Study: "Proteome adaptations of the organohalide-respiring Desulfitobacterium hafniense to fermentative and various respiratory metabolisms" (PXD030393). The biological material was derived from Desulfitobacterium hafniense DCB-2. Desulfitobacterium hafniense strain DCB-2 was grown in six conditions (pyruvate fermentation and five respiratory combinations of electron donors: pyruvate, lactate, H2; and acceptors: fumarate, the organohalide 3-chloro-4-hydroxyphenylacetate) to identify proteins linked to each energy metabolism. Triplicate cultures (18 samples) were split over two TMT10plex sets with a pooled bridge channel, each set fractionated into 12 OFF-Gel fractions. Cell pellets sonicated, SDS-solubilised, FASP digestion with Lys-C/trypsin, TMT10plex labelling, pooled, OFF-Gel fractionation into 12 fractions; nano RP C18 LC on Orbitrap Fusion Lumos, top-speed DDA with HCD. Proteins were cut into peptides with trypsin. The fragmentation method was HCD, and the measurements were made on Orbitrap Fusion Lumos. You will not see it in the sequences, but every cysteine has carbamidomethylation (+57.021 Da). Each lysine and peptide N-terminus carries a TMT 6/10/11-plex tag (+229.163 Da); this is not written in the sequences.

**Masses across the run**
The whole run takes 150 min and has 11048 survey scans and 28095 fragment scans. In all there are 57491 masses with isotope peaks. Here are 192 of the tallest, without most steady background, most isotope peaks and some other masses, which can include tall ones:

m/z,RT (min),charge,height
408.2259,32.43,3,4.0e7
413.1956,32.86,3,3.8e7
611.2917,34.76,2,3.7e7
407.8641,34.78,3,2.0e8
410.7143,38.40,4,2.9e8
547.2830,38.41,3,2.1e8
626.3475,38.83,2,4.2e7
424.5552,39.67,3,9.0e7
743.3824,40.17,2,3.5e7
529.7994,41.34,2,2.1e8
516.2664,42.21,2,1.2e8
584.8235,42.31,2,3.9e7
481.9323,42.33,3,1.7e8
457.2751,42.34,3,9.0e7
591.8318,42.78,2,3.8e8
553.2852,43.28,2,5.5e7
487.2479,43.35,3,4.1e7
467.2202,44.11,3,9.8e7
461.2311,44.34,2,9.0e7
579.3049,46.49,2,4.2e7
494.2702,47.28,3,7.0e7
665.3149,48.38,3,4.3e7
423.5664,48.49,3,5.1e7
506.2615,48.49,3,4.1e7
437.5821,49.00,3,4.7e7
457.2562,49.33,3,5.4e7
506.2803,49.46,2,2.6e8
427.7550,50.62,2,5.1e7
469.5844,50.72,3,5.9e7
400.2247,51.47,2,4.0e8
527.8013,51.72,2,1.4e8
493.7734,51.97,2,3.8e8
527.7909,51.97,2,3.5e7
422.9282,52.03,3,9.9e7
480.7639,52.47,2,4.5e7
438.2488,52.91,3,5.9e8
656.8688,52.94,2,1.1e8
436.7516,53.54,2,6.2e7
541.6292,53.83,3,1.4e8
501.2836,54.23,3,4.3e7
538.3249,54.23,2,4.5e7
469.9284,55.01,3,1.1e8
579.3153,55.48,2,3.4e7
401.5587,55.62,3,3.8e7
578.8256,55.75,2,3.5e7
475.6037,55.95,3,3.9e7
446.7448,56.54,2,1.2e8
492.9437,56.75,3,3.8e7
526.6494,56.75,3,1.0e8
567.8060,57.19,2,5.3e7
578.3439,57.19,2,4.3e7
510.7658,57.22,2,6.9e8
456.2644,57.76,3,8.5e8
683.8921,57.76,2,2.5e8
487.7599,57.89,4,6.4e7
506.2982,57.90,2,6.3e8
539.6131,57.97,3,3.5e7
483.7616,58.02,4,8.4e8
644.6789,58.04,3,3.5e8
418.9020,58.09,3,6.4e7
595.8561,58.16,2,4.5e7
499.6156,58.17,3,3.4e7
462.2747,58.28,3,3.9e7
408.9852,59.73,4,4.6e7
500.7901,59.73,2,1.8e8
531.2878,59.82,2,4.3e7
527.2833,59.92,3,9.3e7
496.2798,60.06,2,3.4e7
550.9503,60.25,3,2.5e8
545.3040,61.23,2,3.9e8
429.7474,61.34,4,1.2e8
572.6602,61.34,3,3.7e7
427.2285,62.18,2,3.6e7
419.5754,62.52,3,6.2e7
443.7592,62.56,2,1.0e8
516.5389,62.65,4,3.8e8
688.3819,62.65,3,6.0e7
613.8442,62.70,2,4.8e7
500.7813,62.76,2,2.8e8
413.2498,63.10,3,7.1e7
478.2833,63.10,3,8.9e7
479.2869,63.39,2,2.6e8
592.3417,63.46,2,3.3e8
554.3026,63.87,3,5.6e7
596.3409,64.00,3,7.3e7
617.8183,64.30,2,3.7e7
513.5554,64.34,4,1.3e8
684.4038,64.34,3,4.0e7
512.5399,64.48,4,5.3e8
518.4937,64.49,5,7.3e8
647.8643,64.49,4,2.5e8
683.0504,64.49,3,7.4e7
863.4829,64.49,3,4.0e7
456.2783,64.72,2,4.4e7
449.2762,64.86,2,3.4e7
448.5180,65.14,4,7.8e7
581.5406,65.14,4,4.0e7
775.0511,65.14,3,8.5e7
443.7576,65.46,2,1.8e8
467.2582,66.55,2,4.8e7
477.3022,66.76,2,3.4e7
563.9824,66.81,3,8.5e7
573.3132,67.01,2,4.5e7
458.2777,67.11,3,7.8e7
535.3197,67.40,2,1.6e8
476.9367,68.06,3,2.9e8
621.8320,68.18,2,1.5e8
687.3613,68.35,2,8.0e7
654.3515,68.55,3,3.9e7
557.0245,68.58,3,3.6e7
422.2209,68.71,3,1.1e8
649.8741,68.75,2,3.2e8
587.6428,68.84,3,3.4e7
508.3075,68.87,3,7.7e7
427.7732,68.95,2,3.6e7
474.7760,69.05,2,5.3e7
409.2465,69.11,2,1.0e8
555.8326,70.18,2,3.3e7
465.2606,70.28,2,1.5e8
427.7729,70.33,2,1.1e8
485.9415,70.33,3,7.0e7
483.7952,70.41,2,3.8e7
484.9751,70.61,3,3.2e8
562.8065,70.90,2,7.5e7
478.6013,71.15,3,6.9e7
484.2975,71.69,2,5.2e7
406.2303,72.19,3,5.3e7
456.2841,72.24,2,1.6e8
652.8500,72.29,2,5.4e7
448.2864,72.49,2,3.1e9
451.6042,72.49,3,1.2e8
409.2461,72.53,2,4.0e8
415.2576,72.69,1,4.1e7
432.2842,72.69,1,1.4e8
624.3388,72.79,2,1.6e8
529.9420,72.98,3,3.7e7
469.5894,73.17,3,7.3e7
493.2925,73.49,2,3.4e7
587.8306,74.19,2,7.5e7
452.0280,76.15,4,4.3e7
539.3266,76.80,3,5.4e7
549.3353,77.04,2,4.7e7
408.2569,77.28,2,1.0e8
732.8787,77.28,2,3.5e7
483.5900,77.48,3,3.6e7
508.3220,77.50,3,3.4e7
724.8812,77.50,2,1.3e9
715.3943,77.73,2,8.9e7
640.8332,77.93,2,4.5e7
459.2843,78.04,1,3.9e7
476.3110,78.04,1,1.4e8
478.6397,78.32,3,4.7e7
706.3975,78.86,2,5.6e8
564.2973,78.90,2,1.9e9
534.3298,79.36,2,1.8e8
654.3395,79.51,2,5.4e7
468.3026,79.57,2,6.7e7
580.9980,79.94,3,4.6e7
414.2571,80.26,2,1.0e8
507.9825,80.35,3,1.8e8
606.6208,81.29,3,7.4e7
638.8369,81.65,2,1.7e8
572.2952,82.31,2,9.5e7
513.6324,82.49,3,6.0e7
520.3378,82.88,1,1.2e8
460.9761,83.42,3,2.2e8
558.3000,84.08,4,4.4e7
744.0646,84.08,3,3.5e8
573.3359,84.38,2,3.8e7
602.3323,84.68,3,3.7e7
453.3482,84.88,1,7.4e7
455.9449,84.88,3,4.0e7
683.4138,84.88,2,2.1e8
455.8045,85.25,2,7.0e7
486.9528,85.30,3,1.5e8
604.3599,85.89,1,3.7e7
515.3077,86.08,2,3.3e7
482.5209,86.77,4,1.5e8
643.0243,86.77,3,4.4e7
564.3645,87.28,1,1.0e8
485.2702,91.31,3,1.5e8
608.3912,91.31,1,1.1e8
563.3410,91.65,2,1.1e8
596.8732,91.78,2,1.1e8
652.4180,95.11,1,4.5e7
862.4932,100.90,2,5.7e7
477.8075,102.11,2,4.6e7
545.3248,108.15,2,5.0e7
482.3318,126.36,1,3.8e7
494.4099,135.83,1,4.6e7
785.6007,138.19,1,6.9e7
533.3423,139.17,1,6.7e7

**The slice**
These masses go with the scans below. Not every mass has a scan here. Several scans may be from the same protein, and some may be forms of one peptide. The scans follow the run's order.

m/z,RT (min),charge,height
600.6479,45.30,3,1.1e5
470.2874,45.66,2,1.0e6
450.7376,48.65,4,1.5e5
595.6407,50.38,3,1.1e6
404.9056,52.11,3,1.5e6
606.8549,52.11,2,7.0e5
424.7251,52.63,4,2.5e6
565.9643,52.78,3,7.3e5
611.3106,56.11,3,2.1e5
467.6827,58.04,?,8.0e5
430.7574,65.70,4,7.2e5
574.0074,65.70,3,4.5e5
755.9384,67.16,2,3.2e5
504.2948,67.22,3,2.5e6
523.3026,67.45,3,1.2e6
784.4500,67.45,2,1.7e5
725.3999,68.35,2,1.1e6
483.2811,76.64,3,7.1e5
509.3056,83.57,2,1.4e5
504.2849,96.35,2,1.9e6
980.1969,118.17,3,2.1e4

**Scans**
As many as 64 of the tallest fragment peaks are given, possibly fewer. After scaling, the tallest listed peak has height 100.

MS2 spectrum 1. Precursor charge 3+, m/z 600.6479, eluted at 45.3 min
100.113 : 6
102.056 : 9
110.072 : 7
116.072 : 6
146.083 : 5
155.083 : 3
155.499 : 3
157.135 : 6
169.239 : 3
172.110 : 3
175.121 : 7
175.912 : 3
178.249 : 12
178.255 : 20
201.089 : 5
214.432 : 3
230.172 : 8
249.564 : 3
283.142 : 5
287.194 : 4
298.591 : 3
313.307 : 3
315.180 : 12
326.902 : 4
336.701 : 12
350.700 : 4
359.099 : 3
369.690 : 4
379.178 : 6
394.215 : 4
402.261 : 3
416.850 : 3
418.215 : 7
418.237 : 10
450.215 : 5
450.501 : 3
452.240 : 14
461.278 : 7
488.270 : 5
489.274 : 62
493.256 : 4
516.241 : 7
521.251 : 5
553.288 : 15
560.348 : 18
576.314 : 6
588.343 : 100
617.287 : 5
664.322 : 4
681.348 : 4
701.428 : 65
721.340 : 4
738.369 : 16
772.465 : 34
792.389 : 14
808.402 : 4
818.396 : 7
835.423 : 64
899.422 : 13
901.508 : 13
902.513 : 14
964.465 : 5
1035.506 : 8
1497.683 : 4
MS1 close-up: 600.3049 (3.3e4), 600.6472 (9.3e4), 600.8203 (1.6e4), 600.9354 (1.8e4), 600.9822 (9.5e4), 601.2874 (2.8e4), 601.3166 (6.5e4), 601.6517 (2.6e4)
Sequence: GMAVLAEPGQTHGM[Oxidation]R [99%]
Protein: Cupin 2 conserved barrel domain protein (Dhaf_4381, B8FVI4)
Peaks accounted for:
175.121	y1
379.178	y3
516.241	y4
617.287	y5
899.422	y8
450.215	y8²⁺
287.194	b1
418.237	b2
489.274	b3
588.343	b4
701.428	b5
772.465	b6
901.508	b7
315.180	y3-CH4SO
452.240	y4-CH4SO
553.288	y5-CH4SO
681.348	y6-CH4SO
738.369	y7-CH4SO
835.423	y8-CH4SO
418.215	y8-CH4SO²⁺
964.465	y9-CH4SO
1035.506	y10-CH4SO
461.278	a3
560.348	a4
155.083	PG internal
201.089	AE internal
283.142	PGQ internal
521.251	PGQTH internal
102.056	E immonium
110.072	H immonium
230.172	intact tag
902.513	b7 M+1

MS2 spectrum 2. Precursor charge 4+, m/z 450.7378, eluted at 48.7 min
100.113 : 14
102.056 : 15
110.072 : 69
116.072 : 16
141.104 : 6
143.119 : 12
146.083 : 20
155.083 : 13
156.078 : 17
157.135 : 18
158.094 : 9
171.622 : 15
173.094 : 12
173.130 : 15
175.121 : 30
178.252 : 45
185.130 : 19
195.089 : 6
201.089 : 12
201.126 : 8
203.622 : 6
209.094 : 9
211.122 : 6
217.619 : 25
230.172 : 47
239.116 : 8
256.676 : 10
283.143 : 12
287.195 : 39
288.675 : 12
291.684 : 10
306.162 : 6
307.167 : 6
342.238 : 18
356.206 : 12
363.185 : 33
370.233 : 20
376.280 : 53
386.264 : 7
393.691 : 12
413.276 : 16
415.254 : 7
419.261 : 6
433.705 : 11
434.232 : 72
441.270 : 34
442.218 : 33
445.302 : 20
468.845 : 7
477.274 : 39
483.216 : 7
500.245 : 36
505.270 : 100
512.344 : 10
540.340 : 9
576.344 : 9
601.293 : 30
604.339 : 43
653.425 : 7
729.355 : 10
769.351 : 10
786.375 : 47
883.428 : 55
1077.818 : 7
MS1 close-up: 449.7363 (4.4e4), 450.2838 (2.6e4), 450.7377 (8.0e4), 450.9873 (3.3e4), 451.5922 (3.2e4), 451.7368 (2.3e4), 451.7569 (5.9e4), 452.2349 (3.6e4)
Sequence: GM[Oxidation]AVLAEPGQTHGMR [99%]
Protein: Cupin 2 conserved barrel domain protein (Dhaf_4381, B8FVI4)
Peaks accounted for:
175.121	y1
306.162	y2
363.185	y3
500.245	y4
601.293	y5
729.355	y6
786.375	y7
393.691	y7²⁺
883.428	y8
442.218	y8²⁺
287.195	b1
434.232	b2
505.270	b3
604.339	b4
158.094	y1-NH3
483.216	y4-NH3
769.351	y7-NH3
433.705	y8-NH3²⁺
370.233	b2-CH4SO
441.270	b3-CH4SO
540.340	b4-CH4SO
653.425	b5-CH4SO
477.274	a3
576.344	a4
155.083	PG internal
157.135	LA-CO internal
173.094	AE-CO internal
185.130	LA internal
195.089	HG internal
201.089	AE internal
211.122	TH-CO internal
239.116	TH internal
283.143	PGQ internal
102.056	E immonium
110.072	H immonium
230.172	intact tag

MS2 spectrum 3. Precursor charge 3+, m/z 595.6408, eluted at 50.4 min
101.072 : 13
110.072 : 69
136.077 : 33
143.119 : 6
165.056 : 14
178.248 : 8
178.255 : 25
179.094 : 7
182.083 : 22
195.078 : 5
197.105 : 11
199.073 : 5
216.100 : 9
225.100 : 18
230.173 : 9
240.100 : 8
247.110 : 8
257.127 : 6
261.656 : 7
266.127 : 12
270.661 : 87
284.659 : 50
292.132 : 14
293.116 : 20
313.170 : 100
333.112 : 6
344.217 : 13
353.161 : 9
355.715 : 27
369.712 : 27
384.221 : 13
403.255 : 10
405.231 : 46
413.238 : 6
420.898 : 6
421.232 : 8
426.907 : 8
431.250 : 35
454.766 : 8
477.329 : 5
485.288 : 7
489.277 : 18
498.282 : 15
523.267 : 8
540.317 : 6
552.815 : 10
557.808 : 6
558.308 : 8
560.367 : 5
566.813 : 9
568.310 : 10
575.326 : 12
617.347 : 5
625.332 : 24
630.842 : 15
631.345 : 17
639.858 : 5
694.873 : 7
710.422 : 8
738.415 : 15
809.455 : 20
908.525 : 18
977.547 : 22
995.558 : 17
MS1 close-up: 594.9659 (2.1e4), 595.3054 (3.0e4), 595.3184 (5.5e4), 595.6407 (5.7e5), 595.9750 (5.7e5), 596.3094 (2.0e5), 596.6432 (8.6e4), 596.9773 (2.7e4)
Sequence: NSHGLAVSHQQSQY [99%]
Protein: Peptidase U62 modulator of DNA gyrase (Dhaf_4087, B8FT80)
Peaks accounted for:
182.083	y1
344.217	b1
431.250	b2
568.310	b3
284.659	b3²⁺
625.332	b4
313.170	b4²⁺
738.415	b5
369.712	b5²⁺
809.455	b6
405.231	b6²⁺
908.525	b7
454.766	b7²⁺
995.558	b8
498.282	b8²⁺
566.813	b9²⁺
630.842	b10²⁺
694.873	b11²⁺
292.132	y2-H2O
293.116	y2-NH3
413.238	b2-H2O
977.547	b8-H2O
489.277	b8-H2O²⁺
557.808	b9-H2O²⁺
403.255	a2
540.317	a3
710.422	a5
197.105	SH-CO internal
216.100	QS internal
225.100	SH internal
257.127	QQ internal
266.127	HQ internal
353.161	SHQ internal
101.072	Q immonium
110.072	H immonium
136.077	Y immonium
230.173	intact tag
631.345	b10²⁺ M+1

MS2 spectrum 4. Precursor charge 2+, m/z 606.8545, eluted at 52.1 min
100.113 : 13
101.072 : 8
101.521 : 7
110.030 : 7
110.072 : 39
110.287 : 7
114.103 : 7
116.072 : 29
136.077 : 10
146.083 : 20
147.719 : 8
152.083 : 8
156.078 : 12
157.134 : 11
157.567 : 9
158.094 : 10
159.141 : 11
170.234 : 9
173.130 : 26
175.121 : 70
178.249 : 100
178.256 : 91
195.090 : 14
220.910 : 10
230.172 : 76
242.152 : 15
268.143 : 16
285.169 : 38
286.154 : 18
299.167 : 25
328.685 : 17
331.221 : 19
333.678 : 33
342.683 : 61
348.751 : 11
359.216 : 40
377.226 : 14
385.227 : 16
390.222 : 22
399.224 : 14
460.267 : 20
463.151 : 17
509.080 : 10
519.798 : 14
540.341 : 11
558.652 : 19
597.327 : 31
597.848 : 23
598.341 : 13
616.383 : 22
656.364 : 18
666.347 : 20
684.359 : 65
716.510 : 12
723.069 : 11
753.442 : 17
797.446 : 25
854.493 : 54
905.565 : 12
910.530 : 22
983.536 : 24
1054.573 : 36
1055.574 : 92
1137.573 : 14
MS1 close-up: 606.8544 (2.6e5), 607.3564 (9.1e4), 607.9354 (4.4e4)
Sequence: ETHSILQR [99%]
Protein: Flagellin (Dhaf_4189, B8FTV4)
Peaks accounted for:
175.121	y1
616.383	y5
753.442	y6
377.226	y6²⁺
854.493	y7
359.216	b1
460.267	b2
597.327	b3
684.359	b4
342.683	b4²⁺
797.446	b5
399.224	b5²⁺
910.530	b6
519.798	b7²⁺
158.094	y1-NH3
285.169	y2-H2O
286.154	y2-NH3
666.347	b4-H2O
333.678	b4-H2O²⁺
390.222	b5-H2O²⁺
331.221	a1
656.364	a4
597.848	prec-H2O²⁺
598.341	prec-NH3²⁺
242.152	LQ internal
101.072	Q immonium
110.072	H immonium
230.172	intact tag

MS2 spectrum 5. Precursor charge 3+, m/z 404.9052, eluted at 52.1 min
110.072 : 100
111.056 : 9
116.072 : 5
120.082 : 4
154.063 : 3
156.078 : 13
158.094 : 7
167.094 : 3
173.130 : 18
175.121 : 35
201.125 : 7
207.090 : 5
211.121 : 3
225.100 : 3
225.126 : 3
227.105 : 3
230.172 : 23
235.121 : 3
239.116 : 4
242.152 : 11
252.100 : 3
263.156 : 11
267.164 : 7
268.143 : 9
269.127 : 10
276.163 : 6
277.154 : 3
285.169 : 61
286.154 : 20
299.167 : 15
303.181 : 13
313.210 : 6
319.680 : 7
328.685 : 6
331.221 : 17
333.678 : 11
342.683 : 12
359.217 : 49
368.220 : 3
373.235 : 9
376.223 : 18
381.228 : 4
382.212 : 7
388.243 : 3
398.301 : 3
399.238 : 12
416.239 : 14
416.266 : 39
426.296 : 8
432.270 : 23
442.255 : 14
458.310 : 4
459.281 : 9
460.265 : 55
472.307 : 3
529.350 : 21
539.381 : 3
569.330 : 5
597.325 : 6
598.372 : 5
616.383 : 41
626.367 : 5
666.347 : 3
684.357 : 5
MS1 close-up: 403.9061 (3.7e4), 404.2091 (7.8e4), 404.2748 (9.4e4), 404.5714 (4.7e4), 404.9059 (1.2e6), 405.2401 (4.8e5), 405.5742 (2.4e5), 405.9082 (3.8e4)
The same neutral mass as scan 4, at another charge and at about the same time. Shared peaks include that scan's b1, b2, b3, b4, b4²⁺, y1 and y5.
Sequence: ETHSILQR [99%]
Protein: Flagellin (Dhaf_4189, B8FTV4)
Peaks accounted for:
175.121	y1
303.181	y2
416.266	y3
529.350	y4
616.383	y5
359.217	b1
460.265	b2
597.325	b3
299.167	b3²⁺
684.357	b4
342.683	b4²⁺
158.094	y1-NH3
285.169	y2-H2O
286.154	y2-NH3
399.238	y3-NH3
598.372	y5-H2O
368.220	y6-H2O²⁺
442.255	b2-H2O
666.347	b4-H2O
333.678	b4-H2O²⁺
331.221	a1
432.270	a2
569.330	a3
173.130	SI-CO internal
201.125	SI internal
207.090	HS-H2O internal
211.121	TH-CO internal
225.100	HS internal
239.116	TH internal
242.152	LQ internal
110.072	H immonium
230.172	intact tag

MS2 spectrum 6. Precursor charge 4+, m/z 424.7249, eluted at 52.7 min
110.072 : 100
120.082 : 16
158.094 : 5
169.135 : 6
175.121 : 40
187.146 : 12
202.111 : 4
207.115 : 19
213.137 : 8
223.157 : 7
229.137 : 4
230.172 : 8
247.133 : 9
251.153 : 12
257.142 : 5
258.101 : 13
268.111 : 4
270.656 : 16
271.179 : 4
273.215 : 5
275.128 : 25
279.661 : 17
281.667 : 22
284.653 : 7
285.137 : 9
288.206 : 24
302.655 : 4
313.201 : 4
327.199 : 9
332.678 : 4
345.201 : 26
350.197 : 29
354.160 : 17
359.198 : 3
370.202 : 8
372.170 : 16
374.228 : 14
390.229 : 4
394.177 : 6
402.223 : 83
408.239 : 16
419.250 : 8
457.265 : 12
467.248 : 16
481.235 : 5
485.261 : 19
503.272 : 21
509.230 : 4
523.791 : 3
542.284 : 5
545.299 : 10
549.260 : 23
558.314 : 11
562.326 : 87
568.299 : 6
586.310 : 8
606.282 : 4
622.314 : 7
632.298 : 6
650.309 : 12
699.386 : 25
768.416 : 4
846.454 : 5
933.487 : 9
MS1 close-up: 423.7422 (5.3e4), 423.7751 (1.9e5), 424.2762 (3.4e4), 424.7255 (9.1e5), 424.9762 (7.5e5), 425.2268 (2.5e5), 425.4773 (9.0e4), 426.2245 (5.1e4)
Sequence: DGM[Oxidation]TLSFHHHLR [99%]
Protein: Citrate lyase alpha chain (Dhaf_4206, B8FTX1)
Peaks accounted for:
175.121	y1
288.206	y2
213.137	y3²⁺
562.326	y4
281.667	y4²⁺
699.386	y5
350.197	y5²⁺
846.454	y6
933.487	y7
467.248	y7²⁺
523.791	y8²⁺
345.201	b1
402.223	b2
549.260	b3
650.309	b4
158.094	y1-NH3
271.179	y2-NH3
408.239	y3-NH3
545.299	y4-NH3
485.261	b3-CH4SO
586.310	b4-CH4SO
632.298	b4-H2O
374.228	a2
622.314	a4
223.157	HL-CO internal
247.133	HH-CO internal
251.153	HL internal
257.142	FH-CO internal
275.128	HH internal
285.137	FH internal
354.160	SFH-H2O internal
372.170	SFH internal
509.230	SFHH internal
110.072	H immonium
120.082	F immonium
230.172	intact tag

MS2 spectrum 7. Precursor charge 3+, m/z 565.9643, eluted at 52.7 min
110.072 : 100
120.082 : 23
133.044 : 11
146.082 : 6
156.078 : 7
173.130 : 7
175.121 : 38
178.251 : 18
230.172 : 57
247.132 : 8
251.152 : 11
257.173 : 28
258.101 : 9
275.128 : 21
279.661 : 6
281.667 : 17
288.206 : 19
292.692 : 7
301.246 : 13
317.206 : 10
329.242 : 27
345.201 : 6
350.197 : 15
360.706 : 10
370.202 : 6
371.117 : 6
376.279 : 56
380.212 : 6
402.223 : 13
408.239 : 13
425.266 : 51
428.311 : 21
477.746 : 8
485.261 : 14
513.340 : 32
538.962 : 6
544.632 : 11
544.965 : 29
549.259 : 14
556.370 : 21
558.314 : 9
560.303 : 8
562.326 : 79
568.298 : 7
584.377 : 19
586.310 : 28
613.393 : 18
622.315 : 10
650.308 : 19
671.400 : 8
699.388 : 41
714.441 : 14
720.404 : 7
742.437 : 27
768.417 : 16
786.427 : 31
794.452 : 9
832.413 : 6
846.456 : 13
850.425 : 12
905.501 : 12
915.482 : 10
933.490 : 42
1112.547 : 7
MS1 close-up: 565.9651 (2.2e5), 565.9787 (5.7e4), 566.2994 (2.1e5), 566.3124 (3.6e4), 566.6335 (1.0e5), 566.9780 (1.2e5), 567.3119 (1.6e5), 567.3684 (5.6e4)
The same neutral mass as scan 6, at another charge and at about the same time. The peaks in common include scan 6's y1, y2, y4, y4²⁺, y5, y5²⁺, y6 and y7.
Sequence: DGM[Oxidation]TLSFHHHLR [99%]
Protein: Citrate lyase alpha chain (Dhaf_4206, B8FTX1)
Peaks accounted for:
175.121	y1
288.206	y2
425.266	y3
562.326	y4
281.667	y4²⁺
699.388	y5
350.197	y5²⁺
846.456	y6
933.490	y7
345.201	b1
402.223	b2
549.259	b3
650.308	b4
850.425	b6
408.239	y3-NH3
915.482	y7-H2O
485.261	b3-CH4SO
586.310	b4-CH4SO
786.427	b6-CH4SO
832.413	b6-H2O
317.206	a1
622.315	a4
544.632	prec-CH4SO³⁺
247.132	HH-CO internal
251.152	HL internal
275.128	HH internal
110.072	H immonium
120.082	F immonium
230.172	intact tag

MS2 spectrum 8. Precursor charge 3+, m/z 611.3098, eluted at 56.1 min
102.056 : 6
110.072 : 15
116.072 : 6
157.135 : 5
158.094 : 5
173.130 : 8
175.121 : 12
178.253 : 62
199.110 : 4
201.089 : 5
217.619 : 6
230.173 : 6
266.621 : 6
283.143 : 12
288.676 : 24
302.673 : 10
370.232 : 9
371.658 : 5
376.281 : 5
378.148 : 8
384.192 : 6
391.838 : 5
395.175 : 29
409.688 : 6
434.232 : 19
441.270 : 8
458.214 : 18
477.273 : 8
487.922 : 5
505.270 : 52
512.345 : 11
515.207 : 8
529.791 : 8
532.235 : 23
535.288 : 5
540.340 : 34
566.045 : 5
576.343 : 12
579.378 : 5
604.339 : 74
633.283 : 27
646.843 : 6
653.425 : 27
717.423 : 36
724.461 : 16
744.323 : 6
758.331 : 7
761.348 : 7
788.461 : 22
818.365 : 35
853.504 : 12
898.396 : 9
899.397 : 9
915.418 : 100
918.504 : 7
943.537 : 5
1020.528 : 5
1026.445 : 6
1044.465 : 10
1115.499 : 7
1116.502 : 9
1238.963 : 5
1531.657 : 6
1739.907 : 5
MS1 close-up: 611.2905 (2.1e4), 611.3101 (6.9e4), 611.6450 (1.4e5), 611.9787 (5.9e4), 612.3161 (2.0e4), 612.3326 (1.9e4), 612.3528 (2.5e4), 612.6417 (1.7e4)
Against scan 2, the neutral mass is about 31.99 Da heavier. Shared peaks include that scan's b2, b3, b4 and y1. Moved by the same mass: scan 2's y3 to 395.175, y4 to 532.235, y5 to 633.283, y6 to 761.348, y7 to 818.365.
Sequence: GM[Oxidation]AVLAEPGQTHGM[Dioxidation]R [85%]; alternatively other [15%]
Protein: Cupin 2 conserved barrel domain protein (Dhaf_4381, B8FVI4)
Peaks accounted for:
175.121	y1
395.175	y3
532.235	y4
266.621	y4²⁺
633.283	y5
761.348	y6
818.365	y7
409.688	y7²⁺
915.418	y8
458.214	y8²⁺
1044.465	y9
1115.499	y10
434.232	b2
505.270	b3
604.339	b4
717.423	b5
788.461	b6
158.094	y1-NH3
378.148	y3-NH3
515.207	y4-NH3
744.323	y6-NH3
898.396	y8-NH3
1026.445	y9-H2O
370.232	b2-CH4SO
441.270	b3-CH4SO
540.340	b4-CH4SO
653.425	b5-CH4SO
724.461	b6-CH4SO
853.504	b7-CH4SO
477.273	a3
576.343	a4
201.089	AE internal
283.143	PGQ internal
384.192	PGQT internal
102.056	E immonium
110.072	H immonium
230.173	intact tag
899.397	y8-NH3 M+1

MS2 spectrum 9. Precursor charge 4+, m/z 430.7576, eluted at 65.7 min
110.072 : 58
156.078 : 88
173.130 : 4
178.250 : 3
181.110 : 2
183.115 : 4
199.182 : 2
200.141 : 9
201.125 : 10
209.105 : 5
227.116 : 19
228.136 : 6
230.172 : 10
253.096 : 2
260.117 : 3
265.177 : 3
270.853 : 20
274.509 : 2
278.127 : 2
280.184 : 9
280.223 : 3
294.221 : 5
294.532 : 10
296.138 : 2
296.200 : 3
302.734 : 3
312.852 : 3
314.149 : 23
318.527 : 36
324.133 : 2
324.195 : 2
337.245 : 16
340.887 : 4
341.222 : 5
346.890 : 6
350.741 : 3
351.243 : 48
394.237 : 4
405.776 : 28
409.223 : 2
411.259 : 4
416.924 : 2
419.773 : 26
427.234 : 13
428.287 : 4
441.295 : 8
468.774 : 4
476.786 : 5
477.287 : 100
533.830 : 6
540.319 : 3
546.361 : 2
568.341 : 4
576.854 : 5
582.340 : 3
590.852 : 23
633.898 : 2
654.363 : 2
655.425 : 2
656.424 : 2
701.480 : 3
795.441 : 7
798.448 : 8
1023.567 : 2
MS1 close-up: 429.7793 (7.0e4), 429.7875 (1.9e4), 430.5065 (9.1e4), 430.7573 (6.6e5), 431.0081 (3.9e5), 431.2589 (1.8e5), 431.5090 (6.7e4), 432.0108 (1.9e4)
Sequence: KNHDINLLSAH [99%]
Protein: Metal dependent phosphohydrolase (Dhaf_3336, B8G2K4)
Peaks accounted for:
156.078	y1
227.116	y2
314.149	y3
427.234	y4
540.319	y5
654.363	y6
294.221	b1²⁺
701.480	b2
351.243	b2²⁺
419.773	b3²⁺
280.184	b3³⁺
477.287	b4²⁺
318.527	b4³⁺
533.830	b5²⁺
590.852	b6²⁺
394.237	b6³⁺
209.105	y2-H2O
296.138	y3-H2O
409.223	y4-H2O
411.259	b3-NH3²⁺
468.774	b4-NH3²⁺
582.340	b6-NH3²⁺
173.130	LS-CO internal
183.115	LS-H2O internal
200.141	IN-CO internal
201.125	LS internal
228.136	IN internal
253.096	HD internal
341.222	INL internal
110.072	H immonium
230.172	intact tag

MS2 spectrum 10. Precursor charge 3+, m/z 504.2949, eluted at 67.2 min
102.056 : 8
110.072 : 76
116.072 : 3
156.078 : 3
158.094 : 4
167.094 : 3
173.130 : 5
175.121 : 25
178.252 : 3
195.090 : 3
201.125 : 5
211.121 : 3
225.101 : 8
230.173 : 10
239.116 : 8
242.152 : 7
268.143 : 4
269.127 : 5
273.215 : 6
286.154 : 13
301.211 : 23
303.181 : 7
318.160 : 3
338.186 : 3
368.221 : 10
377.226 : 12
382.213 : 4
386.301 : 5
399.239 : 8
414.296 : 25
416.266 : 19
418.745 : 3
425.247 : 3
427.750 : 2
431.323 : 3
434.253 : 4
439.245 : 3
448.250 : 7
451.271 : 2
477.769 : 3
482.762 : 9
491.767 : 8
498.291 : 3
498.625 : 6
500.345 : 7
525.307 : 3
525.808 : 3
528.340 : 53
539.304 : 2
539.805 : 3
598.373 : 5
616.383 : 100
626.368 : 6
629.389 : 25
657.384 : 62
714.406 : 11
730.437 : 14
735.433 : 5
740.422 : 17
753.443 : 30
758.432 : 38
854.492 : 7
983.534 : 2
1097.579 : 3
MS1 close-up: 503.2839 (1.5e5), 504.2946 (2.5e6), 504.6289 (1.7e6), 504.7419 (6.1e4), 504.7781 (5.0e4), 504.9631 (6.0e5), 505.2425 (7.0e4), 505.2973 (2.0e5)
Relative to scan 4, the neutral mass is about 298.17 Da heavier. Recurring here: scan 4's y1, y5, y6, y6²⁺ and y7. Shifted by that mass, divided by the ion's charge: scan 4's b1 to 657.384 (b4 here), b2 to 758.432 (b5 here), b4²⁺ to 491.767 (b7²⁺ here).
Sequence: ALNETHSILQR [99%]
Protein: Flagellin (Dhaf_4189, B8FTV4)
Peaks accounted for:
175.121	y1
303.181	y2
416.266	y3
616.383	y5
753.443	y6
377.226	y6²⁺
854.492	y7
427.750	y7²⁺
983.534	y8
1097.579	y9
301.211	b1
414.296	b2
528.340	b3
657.384	b4
758.432	b5
448.250	b6²⁺
491.767	b7²⁺
158.094	y1-NH3
286.154	y2-NH3
399.239	y3-NH3
598.373	y5-H2O
735.433	y6-H2O
368.221	y6-H2O²⁺
418.745	y7-H2O²⁺
740.422	b5-H2O
439.245	b6-H2O²⁺
482.762	b7-H2O²⁺
539.304	b8-H2O²⁺
273.215	a1
386.301	a2
500.345	a3
629.389	a4
730.437	a5
498.291	prec-H2O³⁺
173.130	SI-CO internal
201.125	SI internal
211.121	TH-CO internal
225.101	HS internal
239.116	TH internal
242.152	LQ internal
338.186	HSI internal
451.271	HSIL internal
102.056	E immonium
110.072	H immonium
230.173	intact tag
539.805	b8-H2O²⁺ M+1

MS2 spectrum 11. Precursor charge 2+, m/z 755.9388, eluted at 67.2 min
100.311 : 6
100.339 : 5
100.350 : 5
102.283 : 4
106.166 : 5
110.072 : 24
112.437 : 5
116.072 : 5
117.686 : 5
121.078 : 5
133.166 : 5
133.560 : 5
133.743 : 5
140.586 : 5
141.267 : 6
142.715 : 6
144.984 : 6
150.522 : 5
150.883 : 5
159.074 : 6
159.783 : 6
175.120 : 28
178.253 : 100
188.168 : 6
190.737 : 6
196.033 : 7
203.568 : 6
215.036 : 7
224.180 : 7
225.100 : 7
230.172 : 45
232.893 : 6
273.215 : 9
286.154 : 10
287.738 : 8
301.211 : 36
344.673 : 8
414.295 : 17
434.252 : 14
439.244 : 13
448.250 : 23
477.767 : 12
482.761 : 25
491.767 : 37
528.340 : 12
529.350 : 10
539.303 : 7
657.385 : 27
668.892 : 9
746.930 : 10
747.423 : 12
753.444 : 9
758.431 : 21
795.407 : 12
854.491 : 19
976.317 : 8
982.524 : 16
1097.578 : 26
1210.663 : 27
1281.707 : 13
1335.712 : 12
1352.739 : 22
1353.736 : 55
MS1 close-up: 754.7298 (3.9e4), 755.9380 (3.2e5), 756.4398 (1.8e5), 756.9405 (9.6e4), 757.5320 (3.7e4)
Same neutral mass as scan 10, in a different charge state and at about the same time. Shared peaks include scan 10's b4, b5, b6²⁺, b7²⁺, y1, y6, y7 and y9.
Sequence: ALNETHSILQR [99%]
Protein: Flagellin (Dhaf_4189, B8FTV4)
Peaks accounted for:
175.120	y1
529.350	y4
753.444	y6
854.491	y7
1097.578	y9
1210.663	y10
301.211	b1
414.295	b2
528.340	b3
657.385	b4
758.431	b5
448.250	b6²⁺
982.524	b7
491.767	b7²⁺
286.154	y2-NH3
439.244	b6-H2O²⁺
482.761	b7-H2O²⁺
539.303	b8-H2O²⁺
273.215	a1
746.930	prec-H2O²⁺
747.423	prec-NH3²⁺
225.100	HS internal
110.072	H immonium
230.172	intact tag

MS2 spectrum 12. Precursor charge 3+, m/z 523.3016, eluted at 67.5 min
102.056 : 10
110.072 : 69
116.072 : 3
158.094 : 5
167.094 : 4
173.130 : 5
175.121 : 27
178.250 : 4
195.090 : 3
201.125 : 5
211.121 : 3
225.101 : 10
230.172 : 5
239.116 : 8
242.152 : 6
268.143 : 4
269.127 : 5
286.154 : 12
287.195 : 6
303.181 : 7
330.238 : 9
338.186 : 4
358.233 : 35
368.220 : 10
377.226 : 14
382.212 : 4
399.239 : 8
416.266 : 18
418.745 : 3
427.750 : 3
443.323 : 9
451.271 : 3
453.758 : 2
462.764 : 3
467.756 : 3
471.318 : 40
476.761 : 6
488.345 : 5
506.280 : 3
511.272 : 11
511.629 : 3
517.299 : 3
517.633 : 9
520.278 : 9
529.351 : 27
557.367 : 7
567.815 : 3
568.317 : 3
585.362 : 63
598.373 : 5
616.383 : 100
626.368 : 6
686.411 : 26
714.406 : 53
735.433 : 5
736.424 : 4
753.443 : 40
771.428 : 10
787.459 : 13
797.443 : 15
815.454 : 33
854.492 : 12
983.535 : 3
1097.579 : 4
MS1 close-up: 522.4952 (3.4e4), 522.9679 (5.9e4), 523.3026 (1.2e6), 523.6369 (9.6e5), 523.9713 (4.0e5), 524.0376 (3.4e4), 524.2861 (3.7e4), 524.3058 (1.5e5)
Against scan 11, the neutral mass is about 57.02 Da heavier. Shared peaks include scan 11's y1, y4, y6, y7 and y9. Moved by the same mass: scan 11's b1 to 358.233 (b2 here), b2 to 471.318 (b3 here), b3 to 585.362 (b4 here), b4 to 714.406 (b5 here), b5 to 815.454 (b6 here).
Sequence: GALNETHSILQR [99%]
Protein: Flagellin (Dhaf_4189, B8FTV4)
Peaks accounted for:
175.121	y1
303.181	y2
416.266	y3
529.351	y4
616.383	y5
753.443	y6
377.226	y6²⁺
854.492	y7
427.750	y7²⁺
983.535	y8
1097.579	y9
287.195	b1
358.233	b2
471.318	b3
585.362	b4
714.406	b5
815.454	b6
476.761	b7²⁺
520.278	b8²⁺
158.094	y1-NH3
286.154	y2-NH3
399.239	y3-NH3
598.373	y5-H2O
735.433	y6-H2O
736.424	y6-NH3
368.220	y6-H2O²⁺
418.745	y7-H2O²⁺
797.443	b6-H2O
467.756	b7-H2O²⁺
511.272	b8-H2O²⁺
567.815	b9-H2O²⁺
330.238	a2
443.323	a3
557.367	a4
686.411	a5
787.459	a6
517.299	prec-H2O³⁺
173.130	SI-CO internal
201.125	SI internal
211.121	TH-CO internal
225.101	HS internal
239.116	TH internal
242.152	LQ internal
338.186	HSI internal
451.271	HSIL internal
102.056	E immonium
110.072	H immonium
230.172	intact tag
568.317	b9-H2O²⁺ M+1

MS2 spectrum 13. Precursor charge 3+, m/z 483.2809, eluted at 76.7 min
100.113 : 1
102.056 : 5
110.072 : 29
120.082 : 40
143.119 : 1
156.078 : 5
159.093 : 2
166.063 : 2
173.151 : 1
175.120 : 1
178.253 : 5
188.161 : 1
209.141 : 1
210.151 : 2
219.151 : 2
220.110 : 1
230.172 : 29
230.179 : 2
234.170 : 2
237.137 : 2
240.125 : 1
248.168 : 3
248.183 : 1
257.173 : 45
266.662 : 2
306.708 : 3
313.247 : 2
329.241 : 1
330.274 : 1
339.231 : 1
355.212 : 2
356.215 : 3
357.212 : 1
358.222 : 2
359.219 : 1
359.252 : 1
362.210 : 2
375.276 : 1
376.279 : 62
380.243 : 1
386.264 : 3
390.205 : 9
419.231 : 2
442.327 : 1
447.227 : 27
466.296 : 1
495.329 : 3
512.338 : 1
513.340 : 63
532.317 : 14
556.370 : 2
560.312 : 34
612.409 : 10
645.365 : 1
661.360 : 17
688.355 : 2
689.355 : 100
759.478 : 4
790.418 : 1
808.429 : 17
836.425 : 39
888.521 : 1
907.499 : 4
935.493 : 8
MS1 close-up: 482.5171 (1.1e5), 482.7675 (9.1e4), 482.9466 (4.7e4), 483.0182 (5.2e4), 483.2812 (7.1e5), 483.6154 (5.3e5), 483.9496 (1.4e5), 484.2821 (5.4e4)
Sequence: CGLEFVHK [99%]
Protein: Cytoplasmic chaperone TorD family protein (Dhaf_0126, B8FZB2)
Peaks accounted for:
376.279	y1
513.340	y2
257.173	y2²⁺
612.409	y3
306.708	y3²⁺
759.478	y4
380.243	y4²⁺
888.521	y5
390.205	b1
447.227	b2
560.312	b3
689.355	b4
836.425	b5
935.493	b6
359.252	y1-NH3
495.329	y2-H2O
362.210	a1
419.231	a2
532.317	a3
661.360	a4
808.429	a5
907.499	a6
209.141	VH-CO internal
237.137	VH internal
102.056	E immonium
110.072	H immonium
120.082	F immonium
230.172	intact tag

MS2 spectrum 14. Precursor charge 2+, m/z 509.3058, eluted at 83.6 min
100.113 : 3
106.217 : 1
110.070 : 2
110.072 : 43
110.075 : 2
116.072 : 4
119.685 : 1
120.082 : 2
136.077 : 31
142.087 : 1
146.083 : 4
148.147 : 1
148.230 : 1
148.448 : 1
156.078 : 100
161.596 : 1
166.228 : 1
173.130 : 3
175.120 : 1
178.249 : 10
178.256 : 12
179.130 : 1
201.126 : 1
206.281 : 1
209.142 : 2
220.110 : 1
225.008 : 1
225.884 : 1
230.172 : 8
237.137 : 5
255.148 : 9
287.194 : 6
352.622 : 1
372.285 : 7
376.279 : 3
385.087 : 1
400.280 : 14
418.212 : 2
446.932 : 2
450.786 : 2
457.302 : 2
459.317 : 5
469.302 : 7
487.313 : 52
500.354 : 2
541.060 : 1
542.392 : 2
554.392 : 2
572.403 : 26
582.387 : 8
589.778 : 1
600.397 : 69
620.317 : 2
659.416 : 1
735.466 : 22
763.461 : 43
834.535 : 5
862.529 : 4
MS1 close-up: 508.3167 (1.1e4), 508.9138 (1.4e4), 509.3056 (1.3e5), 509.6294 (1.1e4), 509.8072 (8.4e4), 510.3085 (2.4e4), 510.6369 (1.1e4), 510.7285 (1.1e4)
Sequence: GLSLYVH [98%]
Protein: Immunoglobulin I-set domain protein (Dhaf_0496, B8FU14)
Peaks accounted for:
156.078	y1
255.148	y2
418.212	y3
287.194	b1
400.280	b2
487.313	b3
600.397	b4
763.461	b5
862.529	b6
237.137	y2-H2O
469.302	b3-H2O
582.387	b4-H2O
372.285	a2
459.317	a3
572.403	a4
735.466	a5
834.535	a6
173.130	LS-CO internal
201.126	LS internal
110.072	H immonium
136.077	Y immonium
230.172	intact tag

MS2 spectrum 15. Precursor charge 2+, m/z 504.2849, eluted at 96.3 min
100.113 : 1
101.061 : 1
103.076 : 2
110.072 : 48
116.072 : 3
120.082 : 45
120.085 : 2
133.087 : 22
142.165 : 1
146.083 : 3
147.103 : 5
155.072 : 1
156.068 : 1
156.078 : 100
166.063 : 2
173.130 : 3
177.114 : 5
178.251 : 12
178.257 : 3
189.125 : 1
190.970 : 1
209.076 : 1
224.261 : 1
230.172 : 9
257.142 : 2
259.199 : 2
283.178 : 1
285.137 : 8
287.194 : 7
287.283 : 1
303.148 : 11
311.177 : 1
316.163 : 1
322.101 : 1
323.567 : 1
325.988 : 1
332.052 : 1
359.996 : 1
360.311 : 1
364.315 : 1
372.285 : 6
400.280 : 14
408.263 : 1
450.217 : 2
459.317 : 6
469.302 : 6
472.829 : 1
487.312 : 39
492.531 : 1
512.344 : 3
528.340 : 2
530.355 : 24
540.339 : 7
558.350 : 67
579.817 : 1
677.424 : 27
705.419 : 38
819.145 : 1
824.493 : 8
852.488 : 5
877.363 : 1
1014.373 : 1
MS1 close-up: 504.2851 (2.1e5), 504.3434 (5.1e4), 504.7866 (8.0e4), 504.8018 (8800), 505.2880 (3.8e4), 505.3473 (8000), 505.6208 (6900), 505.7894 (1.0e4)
Sequence: GLSAFFH [98%]
Protein: Uncharacterized protein (Dhaf_2679, B8FW93)
Peaks accounted for:
156.078	y1
303.148	y2
450.217	y3
287.194	b1
400.280	b2
487.312	b3
558.350	b4
705.419	b5
852.488	b6
285.137	y2-H2O
469.302	b3-H2O
540.339	b4-H2O
259.199	a1
372.285	a2
459.317	a3
530.355	a4
677.424	a5
824.493	a6
110.072	H immonium
120.082	F immonium
230.172	intact tag

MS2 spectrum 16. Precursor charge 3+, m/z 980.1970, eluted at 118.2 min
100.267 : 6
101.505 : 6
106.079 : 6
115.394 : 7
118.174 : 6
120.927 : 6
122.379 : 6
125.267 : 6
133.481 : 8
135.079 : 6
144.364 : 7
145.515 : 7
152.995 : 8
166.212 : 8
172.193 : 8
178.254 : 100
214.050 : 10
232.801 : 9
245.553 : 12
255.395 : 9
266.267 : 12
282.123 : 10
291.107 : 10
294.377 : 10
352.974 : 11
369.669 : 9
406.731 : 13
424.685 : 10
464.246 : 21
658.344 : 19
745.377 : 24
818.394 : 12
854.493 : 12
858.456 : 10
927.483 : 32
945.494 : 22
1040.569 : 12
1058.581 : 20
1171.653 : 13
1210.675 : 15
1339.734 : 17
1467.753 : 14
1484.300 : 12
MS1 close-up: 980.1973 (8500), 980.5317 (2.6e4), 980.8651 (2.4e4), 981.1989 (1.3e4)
Sequence: NAQDSISLIQTAEGALNETHSILQR [90%]
Protein: Flagellin (Dhaf_4189, B8FTV4)
Peaks accounted for:
854.493	y7
1210.675	y10
1467.753	y13
658.344	b4
745.377	b5
858.456	b6
945.494	b7
1058.581	b8
1171.653	b9
927.483	b7-H2O
1040.569	b8-H2O

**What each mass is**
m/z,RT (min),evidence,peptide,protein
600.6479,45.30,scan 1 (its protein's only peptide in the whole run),GMAVLAEPGQTHGM[Oxidation]R,Cupin 2 conserved barrel domain protein (B8FVI4) (rests on one peptide)
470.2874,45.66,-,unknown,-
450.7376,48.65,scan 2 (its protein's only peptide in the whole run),GM[Oxidation]AVLAEPGQTHGMR,Cupin 2 conserved barrel domain protein (B8FVI4) (rests on one peptide)
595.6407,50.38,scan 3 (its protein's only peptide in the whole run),NSHGLAVSHQQSQY,Peptidase U62 modulator of DNA gyrase (B8FT80) (rests on one peptide)
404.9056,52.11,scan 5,ETHSILQR,Flagellin (B8FTV4)
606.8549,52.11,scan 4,ETHSILQR,Flagellin (B8FTV4)
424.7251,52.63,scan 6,DGM[Oxidation]TLSFHHHLR,Citrate lyase alpha chain (B8FTX1)
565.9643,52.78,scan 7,DGM[Oxidation]TLSFHHHLR,Citrate lyase alpha chain (B8FTX1)
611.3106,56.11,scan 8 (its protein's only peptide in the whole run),GM[Oxidation]AVLAEPGQTHGM[Dioxidation]R,Cupin 2 conserved barrel domain protein (B8FVI4) (rests on one peptide)
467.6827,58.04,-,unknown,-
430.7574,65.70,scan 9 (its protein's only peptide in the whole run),KNHDINLLSAH,Metal dependent phosphohydrolase (B8G2K4) (rests on one peptide)
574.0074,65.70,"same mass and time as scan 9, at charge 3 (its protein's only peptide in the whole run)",KNHDINLLSAH,Metal dependent phosphohydrolase (B8G2K4) (rests on one peptide)
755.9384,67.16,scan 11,ALNETHSILQR,Flagellin (B8FTV4)
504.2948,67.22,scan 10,ALNETHSILQR,Flagellin (B8FTV4)
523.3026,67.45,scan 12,GALNETHSILQR,Flagellin (B8FTV4)
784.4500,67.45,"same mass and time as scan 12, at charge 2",GALNETHSILQR,Flagellin (B8FTV4)
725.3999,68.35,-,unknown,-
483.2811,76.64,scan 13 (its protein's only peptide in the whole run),CGLEFVHK,Cytoplasmic chaperone TorD family protein (B8FZB2) (rests on one peptide)
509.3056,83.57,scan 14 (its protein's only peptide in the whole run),GLSLYVH,Immunoglobulin I-set domain protein (B8FU14) (rests on one peptide)
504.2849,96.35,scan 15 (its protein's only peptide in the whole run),GLSAFFH,Uncharacterized protein (B8FW93) (rests on one peptide)
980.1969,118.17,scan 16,NAQDSISLIQTAEGALNETHSILQR,Flagellin (B8FTV4)

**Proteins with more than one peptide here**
- Scans 4, 5, 10, 11, 12 and 16: 4 peptides of Flagellin (Dhaf_4189, B8FTV4). These scans cover residues 65-89 of its 385 residues.